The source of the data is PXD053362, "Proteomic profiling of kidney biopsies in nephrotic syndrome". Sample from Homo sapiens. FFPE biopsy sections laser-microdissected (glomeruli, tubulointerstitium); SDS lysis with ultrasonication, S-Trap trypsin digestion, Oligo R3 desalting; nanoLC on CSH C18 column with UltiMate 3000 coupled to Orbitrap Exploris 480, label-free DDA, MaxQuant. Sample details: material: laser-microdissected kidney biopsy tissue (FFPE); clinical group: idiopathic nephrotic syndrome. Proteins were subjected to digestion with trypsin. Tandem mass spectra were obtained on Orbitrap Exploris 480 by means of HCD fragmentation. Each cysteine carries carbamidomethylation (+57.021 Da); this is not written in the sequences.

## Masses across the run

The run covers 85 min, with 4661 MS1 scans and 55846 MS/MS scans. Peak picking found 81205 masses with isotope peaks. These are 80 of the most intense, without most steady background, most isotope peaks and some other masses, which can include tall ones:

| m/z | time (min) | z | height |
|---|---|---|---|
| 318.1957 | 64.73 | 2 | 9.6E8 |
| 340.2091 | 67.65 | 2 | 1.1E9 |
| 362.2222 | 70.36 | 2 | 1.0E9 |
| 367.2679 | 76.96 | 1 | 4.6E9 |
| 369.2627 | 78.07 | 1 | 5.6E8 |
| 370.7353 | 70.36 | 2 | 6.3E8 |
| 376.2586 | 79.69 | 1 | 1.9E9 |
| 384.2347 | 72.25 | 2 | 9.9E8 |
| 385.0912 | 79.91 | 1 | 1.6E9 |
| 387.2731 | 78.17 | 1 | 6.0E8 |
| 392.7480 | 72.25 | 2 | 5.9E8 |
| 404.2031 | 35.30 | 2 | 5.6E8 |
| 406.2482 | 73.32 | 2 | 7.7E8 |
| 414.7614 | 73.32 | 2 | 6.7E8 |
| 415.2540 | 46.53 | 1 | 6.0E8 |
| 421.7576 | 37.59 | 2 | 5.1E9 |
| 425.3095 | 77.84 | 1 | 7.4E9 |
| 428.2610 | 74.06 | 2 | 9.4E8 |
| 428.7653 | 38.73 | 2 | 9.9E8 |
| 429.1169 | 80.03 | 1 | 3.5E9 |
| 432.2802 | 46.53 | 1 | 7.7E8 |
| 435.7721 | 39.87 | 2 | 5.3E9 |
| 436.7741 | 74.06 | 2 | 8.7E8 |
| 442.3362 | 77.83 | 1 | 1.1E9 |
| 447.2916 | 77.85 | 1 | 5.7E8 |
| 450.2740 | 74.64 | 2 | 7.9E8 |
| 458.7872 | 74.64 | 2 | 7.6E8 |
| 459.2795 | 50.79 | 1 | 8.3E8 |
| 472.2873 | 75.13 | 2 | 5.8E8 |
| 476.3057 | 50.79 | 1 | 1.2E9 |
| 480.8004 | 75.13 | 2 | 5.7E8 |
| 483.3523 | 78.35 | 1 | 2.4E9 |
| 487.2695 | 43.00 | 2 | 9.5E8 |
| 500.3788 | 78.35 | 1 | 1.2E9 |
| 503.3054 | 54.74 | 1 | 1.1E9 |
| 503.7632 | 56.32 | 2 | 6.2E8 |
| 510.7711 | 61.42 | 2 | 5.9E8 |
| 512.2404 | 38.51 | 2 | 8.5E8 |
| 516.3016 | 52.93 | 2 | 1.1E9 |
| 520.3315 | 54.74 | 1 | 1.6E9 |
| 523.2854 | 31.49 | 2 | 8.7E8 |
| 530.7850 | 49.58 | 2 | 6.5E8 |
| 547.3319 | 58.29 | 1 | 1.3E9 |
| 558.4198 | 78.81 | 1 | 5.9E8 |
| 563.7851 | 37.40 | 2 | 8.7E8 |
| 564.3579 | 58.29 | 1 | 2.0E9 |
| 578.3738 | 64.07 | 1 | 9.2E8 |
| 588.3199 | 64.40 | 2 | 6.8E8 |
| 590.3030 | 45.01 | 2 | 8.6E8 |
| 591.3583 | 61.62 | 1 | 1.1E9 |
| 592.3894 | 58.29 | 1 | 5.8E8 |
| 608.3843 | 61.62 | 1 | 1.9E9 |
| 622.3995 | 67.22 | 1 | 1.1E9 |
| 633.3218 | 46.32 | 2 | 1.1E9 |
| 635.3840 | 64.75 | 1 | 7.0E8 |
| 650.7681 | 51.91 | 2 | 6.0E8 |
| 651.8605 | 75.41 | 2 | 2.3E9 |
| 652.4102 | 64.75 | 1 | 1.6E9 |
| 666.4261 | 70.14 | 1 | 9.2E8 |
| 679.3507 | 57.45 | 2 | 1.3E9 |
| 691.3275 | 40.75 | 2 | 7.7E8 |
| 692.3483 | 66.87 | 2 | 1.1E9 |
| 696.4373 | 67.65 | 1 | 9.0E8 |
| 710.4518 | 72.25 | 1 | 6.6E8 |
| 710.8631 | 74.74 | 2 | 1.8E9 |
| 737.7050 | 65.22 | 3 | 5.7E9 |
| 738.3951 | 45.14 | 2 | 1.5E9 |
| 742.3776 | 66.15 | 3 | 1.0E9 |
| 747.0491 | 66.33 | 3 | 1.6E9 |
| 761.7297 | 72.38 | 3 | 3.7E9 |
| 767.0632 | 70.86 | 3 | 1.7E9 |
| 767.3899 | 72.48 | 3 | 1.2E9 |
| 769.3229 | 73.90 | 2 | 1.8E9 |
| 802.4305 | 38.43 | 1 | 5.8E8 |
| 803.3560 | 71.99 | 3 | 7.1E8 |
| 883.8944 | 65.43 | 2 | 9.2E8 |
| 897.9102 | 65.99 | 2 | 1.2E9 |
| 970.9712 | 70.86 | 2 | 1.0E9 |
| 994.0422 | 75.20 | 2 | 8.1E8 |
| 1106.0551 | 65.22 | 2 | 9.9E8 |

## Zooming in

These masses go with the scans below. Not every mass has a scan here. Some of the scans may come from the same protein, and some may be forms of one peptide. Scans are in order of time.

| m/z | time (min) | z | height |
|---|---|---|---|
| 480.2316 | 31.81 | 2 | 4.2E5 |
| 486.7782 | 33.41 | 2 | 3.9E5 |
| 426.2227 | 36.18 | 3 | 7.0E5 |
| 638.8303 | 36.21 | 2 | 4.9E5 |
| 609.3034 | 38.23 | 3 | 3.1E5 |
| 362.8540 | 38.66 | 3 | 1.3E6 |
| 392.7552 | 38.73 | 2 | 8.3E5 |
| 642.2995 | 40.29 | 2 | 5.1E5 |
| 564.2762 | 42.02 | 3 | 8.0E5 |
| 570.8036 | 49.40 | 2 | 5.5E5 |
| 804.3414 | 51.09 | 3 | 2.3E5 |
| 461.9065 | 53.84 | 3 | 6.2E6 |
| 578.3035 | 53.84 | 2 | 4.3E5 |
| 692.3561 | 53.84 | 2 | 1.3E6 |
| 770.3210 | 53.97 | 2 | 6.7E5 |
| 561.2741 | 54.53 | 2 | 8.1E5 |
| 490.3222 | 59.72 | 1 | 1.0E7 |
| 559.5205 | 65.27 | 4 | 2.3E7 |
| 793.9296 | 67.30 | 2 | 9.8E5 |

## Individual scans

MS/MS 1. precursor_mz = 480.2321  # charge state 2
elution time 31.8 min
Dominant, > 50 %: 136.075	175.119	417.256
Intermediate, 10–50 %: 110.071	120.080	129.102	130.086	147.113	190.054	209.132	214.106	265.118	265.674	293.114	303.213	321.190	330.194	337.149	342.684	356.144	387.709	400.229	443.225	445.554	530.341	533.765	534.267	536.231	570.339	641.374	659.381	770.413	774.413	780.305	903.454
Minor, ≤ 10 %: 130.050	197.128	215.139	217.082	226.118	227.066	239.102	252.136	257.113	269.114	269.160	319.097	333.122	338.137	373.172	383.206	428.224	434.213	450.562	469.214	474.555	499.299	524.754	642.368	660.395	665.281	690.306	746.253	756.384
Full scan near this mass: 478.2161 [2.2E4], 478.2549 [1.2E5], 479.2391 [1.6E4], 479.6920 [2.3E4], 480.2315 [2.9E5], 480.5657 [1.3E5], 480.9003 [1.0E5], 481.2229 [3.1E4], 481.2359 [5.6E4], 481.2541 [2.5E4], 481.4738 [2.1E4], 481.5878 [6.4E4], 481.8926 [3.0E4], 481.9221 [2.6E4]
Ion assignments: 175.119: y1, 400.229: y4, 499.299: y5, 570.339: y6, 641.374: y7, 321.190: y7++, 770.413: y8, 190.054: b1, 319.097: b2, 383.206: y4-NH3
Plausible peptides:
#1 [+42.0106]-M[+15.9949]EAAVAPGR: high
Source protein: Selenocysteine lyase (SCLY, Q96I15)

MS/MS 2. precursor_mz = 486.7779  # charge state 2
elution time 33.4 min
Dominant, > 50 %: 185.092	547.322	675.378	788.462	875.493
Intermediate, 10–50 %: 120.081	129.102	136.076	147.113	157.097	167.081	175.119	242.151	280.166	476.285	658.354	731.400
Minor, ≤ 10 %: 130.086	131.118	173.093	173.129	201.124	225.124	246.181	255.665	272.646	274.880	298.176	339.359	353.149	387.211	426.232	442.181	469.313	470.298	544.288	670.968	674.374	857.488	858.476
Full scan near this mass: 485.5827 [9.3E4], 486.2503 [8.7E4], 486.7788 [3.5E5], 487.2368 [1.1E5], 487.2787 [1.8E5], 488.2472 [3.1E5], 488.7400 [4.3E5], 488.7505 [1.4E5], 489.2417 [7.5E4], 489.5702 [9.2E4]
Ion assignments: 175.119: y1, 476.285: y4, 547.322: y5, 675.378: y6, 788.462: y7, 875.493: y8, 185.092: b2, 298.176: b3, 426.232: b4, 658.354: y6-NH3, 857.488: y8-H2O, 167.081: b2-H2O, 280.166: b3-H2O, 157.097: a2, 173.129: internal-SL-CO, 201.124: internal-SL, 242.151: internal-LQ
Plausible peptides:
#1 PSLQASTLR: high
Source protein: Glutathione hydrolase 5 proenzyme (GGT5, P36269)

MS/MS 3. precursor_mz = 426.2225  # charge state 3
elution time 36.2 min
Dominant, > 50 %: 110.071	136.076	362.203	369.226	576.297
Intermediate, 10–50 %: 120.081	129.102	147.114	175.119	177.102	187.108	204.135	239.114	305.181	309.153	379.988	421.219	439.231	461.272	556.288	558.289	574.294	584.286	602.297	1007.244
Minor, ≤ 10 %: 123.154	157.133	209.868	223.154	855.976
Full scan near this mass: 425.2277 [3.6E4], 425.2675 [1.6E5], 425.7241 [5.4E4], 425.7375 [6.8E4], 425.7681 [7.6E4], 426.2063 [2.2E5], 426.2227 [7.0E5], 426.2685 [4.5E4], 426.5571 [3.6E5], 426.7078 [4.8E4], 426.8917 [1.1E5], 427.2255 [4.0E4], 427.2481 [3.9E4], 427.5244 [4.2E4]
Ion assignments: 147.114: y1, 204.135: y2, 305.181: y3, 362.203: y4, 461.272: y5, 576.297: y6, 239.114: b2, 439.231: b4, 602.297: b5, 129.102: y1-H2O, 187.108: y2-NH3, 558.289: y6-H2O, 421.219: b4-H2O, 584.286: b5-H2O, 110.071: immonium H, 136.076: immonium Y
Plausible peptides:
#1 HTLSYVDVGTGK: high
Source protein: Succinate dehydrogenase [ubiquinone] flavoprotein subunit, mitochondrial (SDHA, P31040)

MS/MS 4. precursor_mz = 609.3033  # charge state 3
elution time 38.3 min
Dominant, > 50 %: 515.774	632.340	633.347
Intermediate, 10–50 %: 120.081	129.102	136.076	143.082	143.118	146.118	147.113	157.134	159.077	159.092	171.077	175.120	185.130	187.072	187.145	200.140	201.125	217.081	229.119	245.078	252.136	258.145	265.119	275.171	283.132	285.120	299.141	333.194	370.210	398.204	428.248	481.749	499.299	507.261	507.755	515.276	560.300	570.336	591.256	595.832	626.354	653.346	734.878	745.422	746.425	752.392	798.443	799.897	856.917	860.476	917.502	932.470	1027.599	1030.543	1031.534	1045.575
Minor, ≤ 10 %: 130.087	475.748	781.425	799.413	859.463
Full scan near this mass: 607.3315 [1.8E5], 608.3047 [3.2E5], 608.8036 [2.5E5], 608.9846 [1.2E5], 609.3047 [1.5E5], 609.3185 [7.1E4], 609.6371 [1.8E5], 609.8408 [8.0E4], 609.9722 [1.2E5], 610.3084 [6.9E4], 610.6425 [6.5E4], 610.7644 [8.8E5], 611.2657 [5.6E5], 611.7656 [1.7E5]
Ion assignments: 147.113: y1, 275.171: y2, 798.443: y7, 1027.599: y9, 595.832: y10++, 653.346: y11++, 734.878: y12++, 856.917: y14++, 229.119: b2, 129.102: y1-H2O, 130.087: y1-NH3, 258.145: y2-NH3, 781.425: y7-NH3, 201.125: a2, 136.076: immonium Y
Plausible peptides:
#1 IDEYDYSK[+14.0157]PIQGQQK: fairly high
Source protein: Succinate dehydrogenase [ubiquinone] flavoprotein subunit, mitochondrial (SDHA, P31040)

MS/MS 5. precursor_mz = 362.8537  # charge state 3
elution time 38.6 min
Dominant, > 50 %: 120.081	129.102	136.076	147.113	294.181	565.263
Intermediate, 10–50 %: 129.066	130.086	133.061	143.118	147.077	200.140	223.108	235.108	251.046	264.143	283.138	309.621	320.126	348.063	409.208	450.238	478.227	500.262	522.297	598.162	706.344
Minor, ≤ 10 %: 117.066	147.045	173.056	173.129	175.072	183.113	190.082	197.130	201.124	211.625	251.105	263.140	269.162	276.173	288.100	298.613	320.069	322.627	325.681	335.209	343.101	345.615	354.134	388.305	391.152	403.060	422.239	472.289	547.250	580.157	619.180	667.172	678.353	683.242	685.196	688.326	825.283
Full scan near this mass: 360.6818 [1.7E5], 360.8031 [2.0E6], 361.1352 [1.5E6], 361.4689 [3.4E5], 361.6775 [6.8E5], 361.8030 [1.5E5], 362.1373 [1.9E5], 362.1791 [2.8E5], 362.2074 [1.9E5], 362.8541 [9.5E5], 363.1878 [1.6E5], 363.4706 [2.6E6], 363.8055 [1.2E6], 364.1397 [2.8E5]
Ion assignments: 147.113: y1, 409.208: y3, 522.297: y4, 500.262: y8++, 251.105: b2, 565.263: b5, 283.138: b5++, 678.353: b6, 129.102: y1-H2O, 130.086: y1-NH3, 547.250: b5-H2O, 223.108: a2, 120.081: immonium F, 136.076: immonium Y
Plausible peptides:
#1 SYKGELFDK: fairly high
#2 SYKGELDFK: very low
The order of two neighbouring residues is in doubt.
Source protein: Myogenesis-regulating glycosidase (MYORG, Q6NSJ0)

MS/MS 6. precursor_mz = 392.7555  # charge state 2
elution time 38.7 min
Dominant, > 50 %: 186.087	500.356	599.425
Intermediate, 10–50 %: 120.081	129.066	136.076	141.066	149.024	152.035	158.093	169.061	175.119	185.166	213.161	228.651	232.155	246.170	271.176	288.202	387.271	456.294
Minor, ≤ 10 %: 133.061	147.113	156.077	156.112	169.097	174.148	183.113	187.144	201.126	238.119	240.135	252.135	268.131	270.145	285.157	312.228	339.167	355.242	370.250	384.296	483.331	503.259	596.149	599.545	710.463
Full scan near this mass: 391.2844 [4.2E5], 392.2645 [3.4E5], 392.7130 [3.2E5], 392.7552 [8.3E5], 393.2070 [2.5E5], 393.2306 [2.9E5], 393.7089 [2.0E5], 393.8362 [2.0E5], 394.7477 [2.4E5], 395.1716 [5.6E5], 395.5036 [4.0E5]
Ion assignments: 175.119: y1, 288.202: y2, 387.271: y3, 500.356: y4, 599.425: y5, 186.087: b2, 285.157: b3, 271.176: y2-NH3, 483.331: y4-NH3, 710.463: y6-NH3, 169.061: b2-NH3, 268.131: b3-NH3, 158.093: a2, 185.166: internal-VL-CO, 213.161: internal-VL, 312.228: internal-VLV
Plausible peptides:
#1 GQVLVLR: high
Source protein: Diamine oxidase [copper-containing] (AOC1, P19801)

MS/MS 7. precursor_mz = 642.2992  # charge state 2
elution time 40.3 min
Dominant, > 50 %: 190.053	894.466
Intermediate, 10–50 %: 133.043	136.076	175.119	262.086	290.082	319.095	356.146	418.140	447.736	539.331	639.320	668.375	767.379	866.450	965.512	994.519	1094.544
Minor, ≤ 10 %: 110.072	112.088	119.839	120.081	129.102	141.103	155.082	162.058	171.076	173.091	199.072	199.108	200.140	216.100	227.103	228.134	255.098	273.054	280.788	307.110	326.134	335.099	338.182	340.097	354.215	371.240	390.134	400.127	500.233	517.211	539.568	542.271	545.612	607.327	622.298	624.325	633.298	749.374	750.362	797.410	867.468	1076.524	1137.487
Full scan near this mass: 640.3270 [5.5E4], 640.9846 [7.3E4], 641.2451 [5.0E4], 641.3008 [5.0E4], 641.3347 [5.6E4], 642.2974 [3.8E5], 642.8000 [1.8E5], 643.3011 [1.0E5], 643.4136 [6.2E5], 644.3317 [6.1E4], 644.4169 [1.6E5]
Ion assignments: 175.119: y1, 371.240: y3, 539.331: y5, 668.375: y6, 797.410: y7, 894.466: y8, 447.736: y8++, 965.512: y9, 1094.544: y10, 190.053: b1, 319.095: b2, 390.134: b3, 354.215: y3-NH3, 1076.524: y10-H2O, 255.098: b2-CH4SO, 326.134: b3-CH4SO, 162.058: a1, 633.298: parent-H2O++, 199.108: internal-PE-CO, 227.103: internal-PE, 356.146: internal-PEE, 112.088: immonium R-NH3
Plausible peptides:
#1 [+42.0106]-M[+15.9949]EAPEEPAPVR: high
Source protein: Multidrug and toxin extrusion protein 1 (SLC47A1, Q96FL8)

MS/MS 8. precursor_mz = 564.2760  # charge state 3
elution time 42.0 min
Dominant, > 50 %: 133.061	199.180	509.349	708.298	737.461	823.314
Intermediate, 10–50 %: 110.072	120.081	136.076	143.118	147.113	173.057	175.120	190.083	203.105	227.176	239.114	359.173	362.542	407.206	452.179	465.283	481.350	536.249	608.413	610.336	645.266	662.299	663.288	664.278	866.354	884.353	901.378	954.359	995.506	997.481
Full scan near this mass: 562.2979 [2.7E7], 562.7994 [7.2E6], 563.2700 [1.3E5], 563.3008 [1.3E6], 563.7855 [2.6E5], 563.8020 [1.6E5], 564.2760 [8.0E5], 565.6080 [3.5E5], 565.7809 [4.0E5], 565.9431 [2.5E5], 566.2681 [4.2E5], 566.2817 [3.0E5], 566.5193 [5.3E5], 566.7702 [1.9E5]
Ion assignments: 175.120: y1, 407.206: y3, 536.249: y4, 708.298: y6, 823.314: y7, 954.359: y8, 509.349: b5, 608.413: b6, 737.461: b7, 143.118: a2, 481.350: a5
Plausible peptides:
#1 VAK[+14.0157]PVVEMDGDEMTR: medium
Source protein: Isocitrate dehydrogenase [NADP], mitochondrial (IDH2, P48735), if the peptide is right

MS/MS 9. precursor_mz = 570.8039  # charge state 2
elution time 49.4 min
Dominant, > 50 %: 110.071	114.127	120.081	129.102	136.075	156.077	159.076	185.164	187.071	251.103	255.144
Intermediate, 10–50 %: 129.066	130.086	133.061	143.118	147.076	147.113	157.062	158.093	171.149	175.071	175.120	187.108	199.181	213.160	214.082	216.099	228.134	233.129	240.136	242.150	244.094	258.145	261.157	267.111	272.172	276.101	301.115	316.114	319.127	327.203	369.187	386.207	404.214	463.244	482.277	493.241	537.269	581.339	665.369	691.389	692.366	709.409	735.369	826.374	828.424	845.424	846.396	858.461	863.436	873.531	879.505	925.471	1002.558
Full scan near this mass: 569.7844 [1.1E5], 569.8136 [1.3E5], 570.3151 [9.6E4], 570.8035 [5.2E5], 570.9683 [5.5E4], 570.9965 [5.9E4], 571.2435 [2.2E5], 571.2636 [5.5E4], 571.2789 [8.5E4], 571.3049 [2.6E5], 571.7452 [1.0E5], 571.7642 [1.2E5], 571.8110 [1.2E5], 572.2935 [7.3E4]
Ion assignments: 156.077: y1, 255.144: y2, 369.187: y3, 482.277: y4, 581.339: y5, 709.409: y6, 879.505: y8, 175.071: b2, 319.127: b4, 692.366: y6-NH3, 157.062: b2-H2O, 244.094: b3-H2O, 301.115: b4-H2O, 147.076: a2, 240.136: internal-SGL-H2O, 258.145: internal-SGL, 327.203: internal-VLN, 386.207: internal-SGLQ, 110.071: immonium H
Plausible peptides:
#1 SSSGLQVLNVH: high
Source protein: Diamine oxidase [copper-containing] (AOC1, P19801)

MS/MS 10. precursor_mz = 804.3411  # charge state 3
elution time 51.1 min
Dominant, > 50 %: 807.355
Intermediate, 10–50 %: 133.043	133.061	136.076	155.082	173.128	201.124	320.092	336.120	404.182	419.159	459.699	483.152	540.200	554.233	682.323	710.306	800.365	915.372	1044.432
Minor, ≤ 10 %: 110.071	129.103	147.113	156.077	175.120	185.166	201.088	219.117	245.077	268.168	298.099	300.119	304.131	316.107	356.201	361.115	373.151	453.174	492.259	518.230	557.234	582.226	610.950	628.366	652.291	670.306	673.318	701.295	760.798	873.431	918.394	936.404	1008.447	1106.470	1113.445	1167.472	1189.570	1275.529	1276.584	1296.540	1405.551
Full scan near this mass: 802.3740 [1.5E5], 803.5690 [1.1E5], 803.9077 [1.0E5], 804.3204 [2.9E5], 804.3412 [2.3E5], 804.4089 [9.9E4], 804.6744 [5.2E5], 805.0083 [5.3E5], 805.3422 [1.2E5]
Ion assignments: no ion series assigned
Plausible peptides: none found

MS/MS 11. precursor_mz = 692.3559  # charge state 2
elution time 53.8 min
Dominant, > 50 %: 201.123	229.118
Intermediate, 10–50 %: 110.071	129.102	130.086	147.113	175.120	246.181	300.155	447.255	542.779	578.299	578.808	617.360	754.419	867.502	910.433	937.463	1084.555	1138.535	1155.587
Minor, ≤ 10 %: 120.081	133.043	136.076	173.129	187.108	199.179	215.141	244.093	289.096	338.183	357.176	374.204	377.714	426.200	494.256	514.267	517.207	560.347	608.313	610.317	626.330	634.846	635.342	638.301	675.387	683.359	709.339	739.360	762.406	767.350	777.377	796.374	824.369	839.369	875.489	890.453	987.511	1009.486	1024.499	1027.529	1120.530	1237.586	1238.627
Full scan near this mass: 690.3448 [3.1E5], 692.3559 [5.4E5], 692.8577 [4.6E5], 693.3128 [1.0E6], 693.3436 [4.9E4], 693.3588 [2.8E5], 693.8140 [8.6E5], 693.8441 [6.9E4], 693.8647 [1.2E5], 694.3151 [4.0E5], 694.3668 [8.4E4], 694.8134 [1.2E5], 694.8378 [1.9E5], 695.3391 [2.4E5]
Ion assignments: 147.113: y1, 246.181: y2, 447.255: y4, 617.360: y6, 754.419: y7, 377.714: y7++, 867.502: y8, 1027.529: y9, 514.267: y9++, 1084.555: y10, 542.779: y10++, 1155.587: y11, 578.299: y11++, 634.846: y12++, 229.118: b2, 300.155: b3, 357.176: b4, 517.207: b5, 767.350: b7, 824.369: b8, 937.463: b9, 1138.535: b11, 1237.586: b12, 129.102: y1-H2O, 130.086: y1-NH3, 626.330: y12-NH3++, 201.123: a2, 796.374: a8, 289.096: internal-AGC, 110.071: immonium H, 133.043: immonium C(cam), 635.342: y12++ isotope
Plausible peptides:
#1 DLAGCIHGLSNVK: high
Source protein: Isocitrate dehydrogenase [NADP], mitochondrial (IDH2, P48735)

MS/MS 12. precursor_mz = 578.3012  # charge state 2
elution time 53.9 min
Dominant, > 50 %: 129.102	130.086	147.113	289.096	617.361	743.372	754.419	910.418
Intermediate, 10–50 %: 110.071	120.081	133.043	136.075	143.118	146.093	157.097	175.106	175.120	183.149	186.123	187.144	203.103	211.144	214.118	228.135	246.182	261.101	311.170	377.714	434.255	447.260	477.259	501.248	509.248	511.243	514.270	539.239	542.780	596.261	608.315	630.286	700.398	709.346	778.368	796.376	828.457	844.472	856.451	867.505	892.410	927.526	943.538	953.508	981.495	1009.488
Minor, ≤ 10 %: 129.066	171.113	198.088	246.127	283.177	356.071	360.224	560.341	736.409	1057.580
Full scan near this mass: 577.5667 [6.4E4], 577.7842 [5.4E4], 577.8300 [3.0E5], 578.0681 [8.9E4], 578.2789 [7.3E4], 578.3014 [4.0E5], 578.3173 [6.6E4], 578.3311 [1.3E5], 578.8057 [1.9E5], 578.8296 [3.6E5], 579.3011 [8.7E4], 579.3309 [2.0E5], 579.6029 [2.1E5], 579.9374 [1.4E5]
Compared with scan 11, the neutral mass is about 228.11 Da lighter. The two peak together, so the shorter may have broken off the longer in the ion source. Shared peaks include scan 11's y2, y4, y6, y7, y7++, y8, y9++ and y10++. Moved by the same mass: scan 11's b4 to 129.066 (b2 here), b5 to 289.096 (b3 here), b7 to 539.239 (b5 here), b8 to 596.261 (b6 here), b9 to 709.346 (b7 here).
Ion assignments: 147.113: y1, 246.182: y2, 360.224: y3, 447.260: y4, 560.341: y5, 617.361: y6, 754.419: y7, 377.714: y7++, 867.505: y8, 434.255: y8++, 514.270: y9++, 542.780: y10++, 129.066: b2, 289.096: b3, 539.239: b5, 596.261: b6, 709.346: b7, 796.376: b8, 910.418: b9, 1009.488: b10, 129.102: y1-H2O, 130.086: y1-NH3, 736.409: y7-H2O, 778.368: b8-H2O, 892.410: b9-H2O, 261.101: a3, 511.243: a5, 981.495: a10, 143.118: internal-GL-CO, 171.113: internal-GL, 186.123: internal-NV-CO, 214.118: internal-NV, 110.071: immonium H, 133.043: immonium C(cam)
Plausible peptides:
#1 AGCIHGLSNVK: high
Source protein: Isocitrate dehydrogenase [NADP], mitochondrial (IDH2, P48735)

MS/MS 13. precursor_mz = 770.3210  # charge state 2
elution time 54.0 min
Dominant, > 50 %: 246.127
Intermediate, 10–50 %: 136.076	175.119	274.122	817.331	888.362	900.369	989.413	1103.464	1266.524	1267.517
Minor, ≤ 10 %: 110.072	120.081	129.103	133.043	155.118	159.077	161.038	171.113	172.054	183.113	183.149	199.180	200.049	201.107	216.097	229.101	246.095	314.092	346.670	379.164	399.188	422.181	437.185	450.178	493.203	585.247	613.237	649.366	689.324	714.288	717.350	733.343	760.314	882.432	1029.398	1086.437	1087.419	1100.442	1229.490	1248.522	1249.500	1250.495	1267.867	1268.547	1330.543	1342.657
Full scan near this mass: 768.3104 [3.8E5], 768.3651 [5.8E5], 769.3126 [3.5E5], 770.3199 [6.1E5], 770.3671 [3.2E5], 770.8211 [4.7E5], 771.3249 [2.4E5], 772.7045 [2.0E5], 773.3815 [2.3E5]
Ion assignments: 175.119: y1, 450.178: y3, 613.237: y4, 760.314: y5, 817.331: y6, 888.362: y7, 989.413: y8, 1103.464: y9, 1266.524: y10, 274.122: b2, 437.185: b3, 1250.495: b10, 1086.437: y9-NH3, 1248.522: y10-H2O, 1249.500: y10-NH3, 133.043: a1, 246.127: a2, 216.097: internal-NT, 379.164: internal-YNT, 120.081: immonium F, 136.076: immonium Y, 1267.517: y10 isotope
Plausible peptides:
#1 CIYNTAGFYCDR: high
Source protein: Laminin subunit gamma-1 (LAMC1, P11047)

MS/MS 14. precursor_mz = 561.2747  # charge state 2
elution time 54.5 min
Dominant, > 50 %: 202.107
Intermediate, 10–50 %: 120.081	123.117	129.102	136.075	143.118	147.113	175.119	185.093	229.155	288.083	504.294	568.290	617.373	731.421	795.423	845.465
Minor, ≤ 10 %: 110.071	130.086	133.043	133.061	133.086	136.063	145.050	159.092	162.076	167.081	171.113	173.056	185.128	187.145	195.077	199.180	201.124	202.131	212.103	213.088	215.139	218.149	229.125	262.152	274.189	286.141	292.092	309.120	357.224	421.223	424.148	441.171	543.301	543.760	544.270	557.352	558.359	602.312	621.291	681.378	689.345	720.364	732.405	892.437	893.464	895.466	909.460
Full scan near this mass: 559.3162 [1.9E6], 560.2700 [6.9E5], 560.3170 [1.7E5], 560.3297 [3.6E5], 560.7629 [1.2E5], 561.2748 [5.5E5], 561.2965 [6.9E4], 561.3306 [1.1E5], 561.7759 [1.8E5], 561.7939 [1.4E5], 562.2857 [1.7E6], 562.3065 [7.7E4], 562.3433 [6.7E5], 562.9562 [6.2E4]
Ion assignments: 175.119: y1, 274.189: y2, 421.223: y3, 568.290: y4, 681.378: y5, 795.423: y6, 909.460: y7, 213.088: b2, 441.171: b4, 357.224: y3-CH4SO, 504.294: y4-CH4SO, 617.373: y5-CH4SO, 731.421: y6-CH4SO, 845.465: y7-CH4SO, 892.437: y7-NH3, 195.077: b2-H2O, 309.120: b3-H2O, 424.148: b4-NH3, 185.093: a2, 120.081: immonium F
Plausible peptides:
#1 DPNNLFM[+15.9949]VR: high
Source protein: 26S proteasome non-ATPase regulatory subunit 2 (PSMD2, Q13200)

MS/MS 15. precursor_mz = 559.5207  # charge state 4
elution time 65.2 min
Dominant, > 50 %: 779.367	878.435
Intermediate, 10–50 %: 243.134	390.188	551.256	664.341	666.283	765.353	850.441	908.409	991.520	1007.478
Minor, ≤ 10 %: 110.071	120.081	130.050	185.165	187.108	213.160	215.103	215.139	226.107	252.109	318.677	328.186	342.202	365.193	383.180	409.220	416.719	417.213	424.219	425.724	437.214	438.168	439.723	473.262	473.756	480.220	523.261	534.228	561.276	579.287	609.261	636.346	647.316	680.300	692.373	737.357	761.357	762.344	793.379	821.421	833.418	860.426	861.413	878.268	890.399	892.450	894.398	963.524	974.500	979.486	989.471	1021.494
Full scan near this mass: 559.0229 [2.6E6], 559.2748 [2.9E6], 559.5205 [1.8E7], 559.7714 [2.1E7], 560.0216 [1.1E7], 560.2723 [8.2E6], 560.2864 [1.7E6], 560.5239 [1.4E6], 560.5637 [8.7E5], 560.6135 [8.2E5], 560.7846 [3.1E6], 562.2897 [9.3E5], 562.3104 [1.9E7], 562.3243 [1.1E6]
Ion assignments: 779.367: y7, 390.188: y7++, 892.450: y8, 1007.478: y9, 761.357: y7-H2O, 762.344: y7-NH3, 989.471: y9-H2O, 120.081: immonium F
Plausible peptides:
#1 EAPCSRELQRDLAGEEAFR with an M+1 precursor: very low
Source protein: Zinc finger protein 185 (ZNF185, O15231), if the peptide is right

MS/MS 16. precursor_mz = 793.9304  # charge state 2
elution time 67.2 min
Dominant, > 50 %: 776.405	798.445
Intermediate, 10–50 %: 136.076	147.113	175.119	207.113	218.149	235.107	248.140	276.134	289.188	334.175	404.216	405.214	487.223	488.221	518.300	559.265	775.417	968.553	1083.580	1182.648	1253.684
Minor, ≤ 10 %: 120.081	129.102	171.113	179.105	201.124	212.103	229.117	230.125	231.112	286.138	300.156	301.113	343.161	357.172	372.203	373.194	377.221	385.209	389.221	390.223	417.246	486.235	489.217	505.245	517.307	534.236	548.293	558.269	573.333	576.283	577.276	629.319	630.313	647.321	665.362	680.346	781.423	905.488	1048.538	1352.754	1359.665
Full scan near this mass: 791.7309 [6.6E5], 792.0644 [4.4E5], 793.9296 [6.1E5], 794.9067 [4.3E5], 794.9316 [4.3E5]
Ion assignments: 175.119: y1, 417.246: y3, 573.333: y5, 798.445: y7, 968.553: y9, 1083.580: y10, 1182.648: y11, 1253.684: y12, 1352.754: y13, 235.107: b2, 334.175: b3, 405.214: b4, 781.423: y7-NH3, 207.113: a2, 377.221: a4, 171.113: internal-VA, 286.138: internal-AVD, 343.161: internal-AVDG, 385.209: internal-VAVD, 136.076: immonium Y
Plausible peptides:
#1 AYVAVDGIPQGVLER: high
Source protein: Beta-galactosidase (GLB1, P16278)

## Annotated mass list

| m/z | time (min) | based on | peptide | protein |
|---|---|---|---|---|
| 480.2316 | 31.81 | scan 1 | [+42.0106]-M[+15.9949]EAAVAPGR | SCLY |
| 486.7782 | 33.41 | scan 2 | PSLQASTLR | GGT5 |
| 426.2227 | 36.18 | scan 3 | HTLSYVDVGTGK | SDHA |
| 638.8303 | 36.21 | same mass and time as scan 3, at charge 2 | HTLSYVDVGTGK | SDHA |
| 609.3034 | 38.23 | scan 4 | IDEYDYSK[+14.0157]PIQGQQK | SDHA |
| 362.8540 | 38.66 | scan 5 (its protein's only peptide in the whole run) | SYKGELFDK | MYORG (rests on one peptide) |
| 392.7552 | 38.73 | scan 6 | GQVLVLR | AOC1 |
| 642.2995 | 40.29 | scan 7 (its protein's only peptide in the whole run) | [+42.0106]-M[+15.9949]EAPEEPAPVR | SLC47A1 (rests on one peptide) |
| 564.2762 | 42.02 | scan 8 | VAK[+14.0157]PVVEMDGDEMTR (uncertain) | IDH2, if the peptide is right |
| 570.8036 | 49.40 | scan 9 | SSSGLQVLNVH | AOC1 |
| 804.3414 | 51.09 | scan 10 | unlabelled | - |
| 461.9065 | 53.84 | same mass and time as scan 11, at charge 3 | DLAGCIHGLSNVK | IDH2 |
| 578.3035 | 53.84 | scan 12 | AGCIHGLSNVK | IDH2 |
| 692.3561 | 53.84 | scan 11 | DLAGCIHGLSNVK | IDH2 |
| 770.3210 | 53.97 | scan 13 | CIYNTAGFYCDR | LAMC1 |
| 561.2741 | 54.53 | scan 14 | DPNNLFM[+15.9949]VR | PSMD2 |
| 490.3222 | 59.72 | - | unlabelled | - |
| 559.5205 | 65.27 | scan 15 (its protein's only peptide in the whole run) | EAPCSRELQRDLAGEEAFR with an M+1 precursor (only a guess) | ZNF185, if the peptide is right (rests on one peptide) |
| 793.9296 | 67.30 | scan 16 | AYVAVDGIPQGVLER | GLB1 |

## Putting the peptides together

- Scans 3 and 4: 2 peptides of Succinate dehydrogenase [ubiquinone] flavoprotein subunit, mitochondrial (SDHA, P31040). These scans cover residues 601-615 and 625-636 of its 664 residues.
- Scans 6 and 9: 2 peptides of Diamine oxidase [copper-containing] (AOC1, P19801). These scans cover residues 330-340 and 447-453 of its 751 residues.
- Scans 11 and 12: 2 peptides of Isocitrate dehydrogenase [NADP], mitochondrial (IDH2, P48735). These scans cover residues 414-426 of its 452 residues. Scan 8 may belong here too.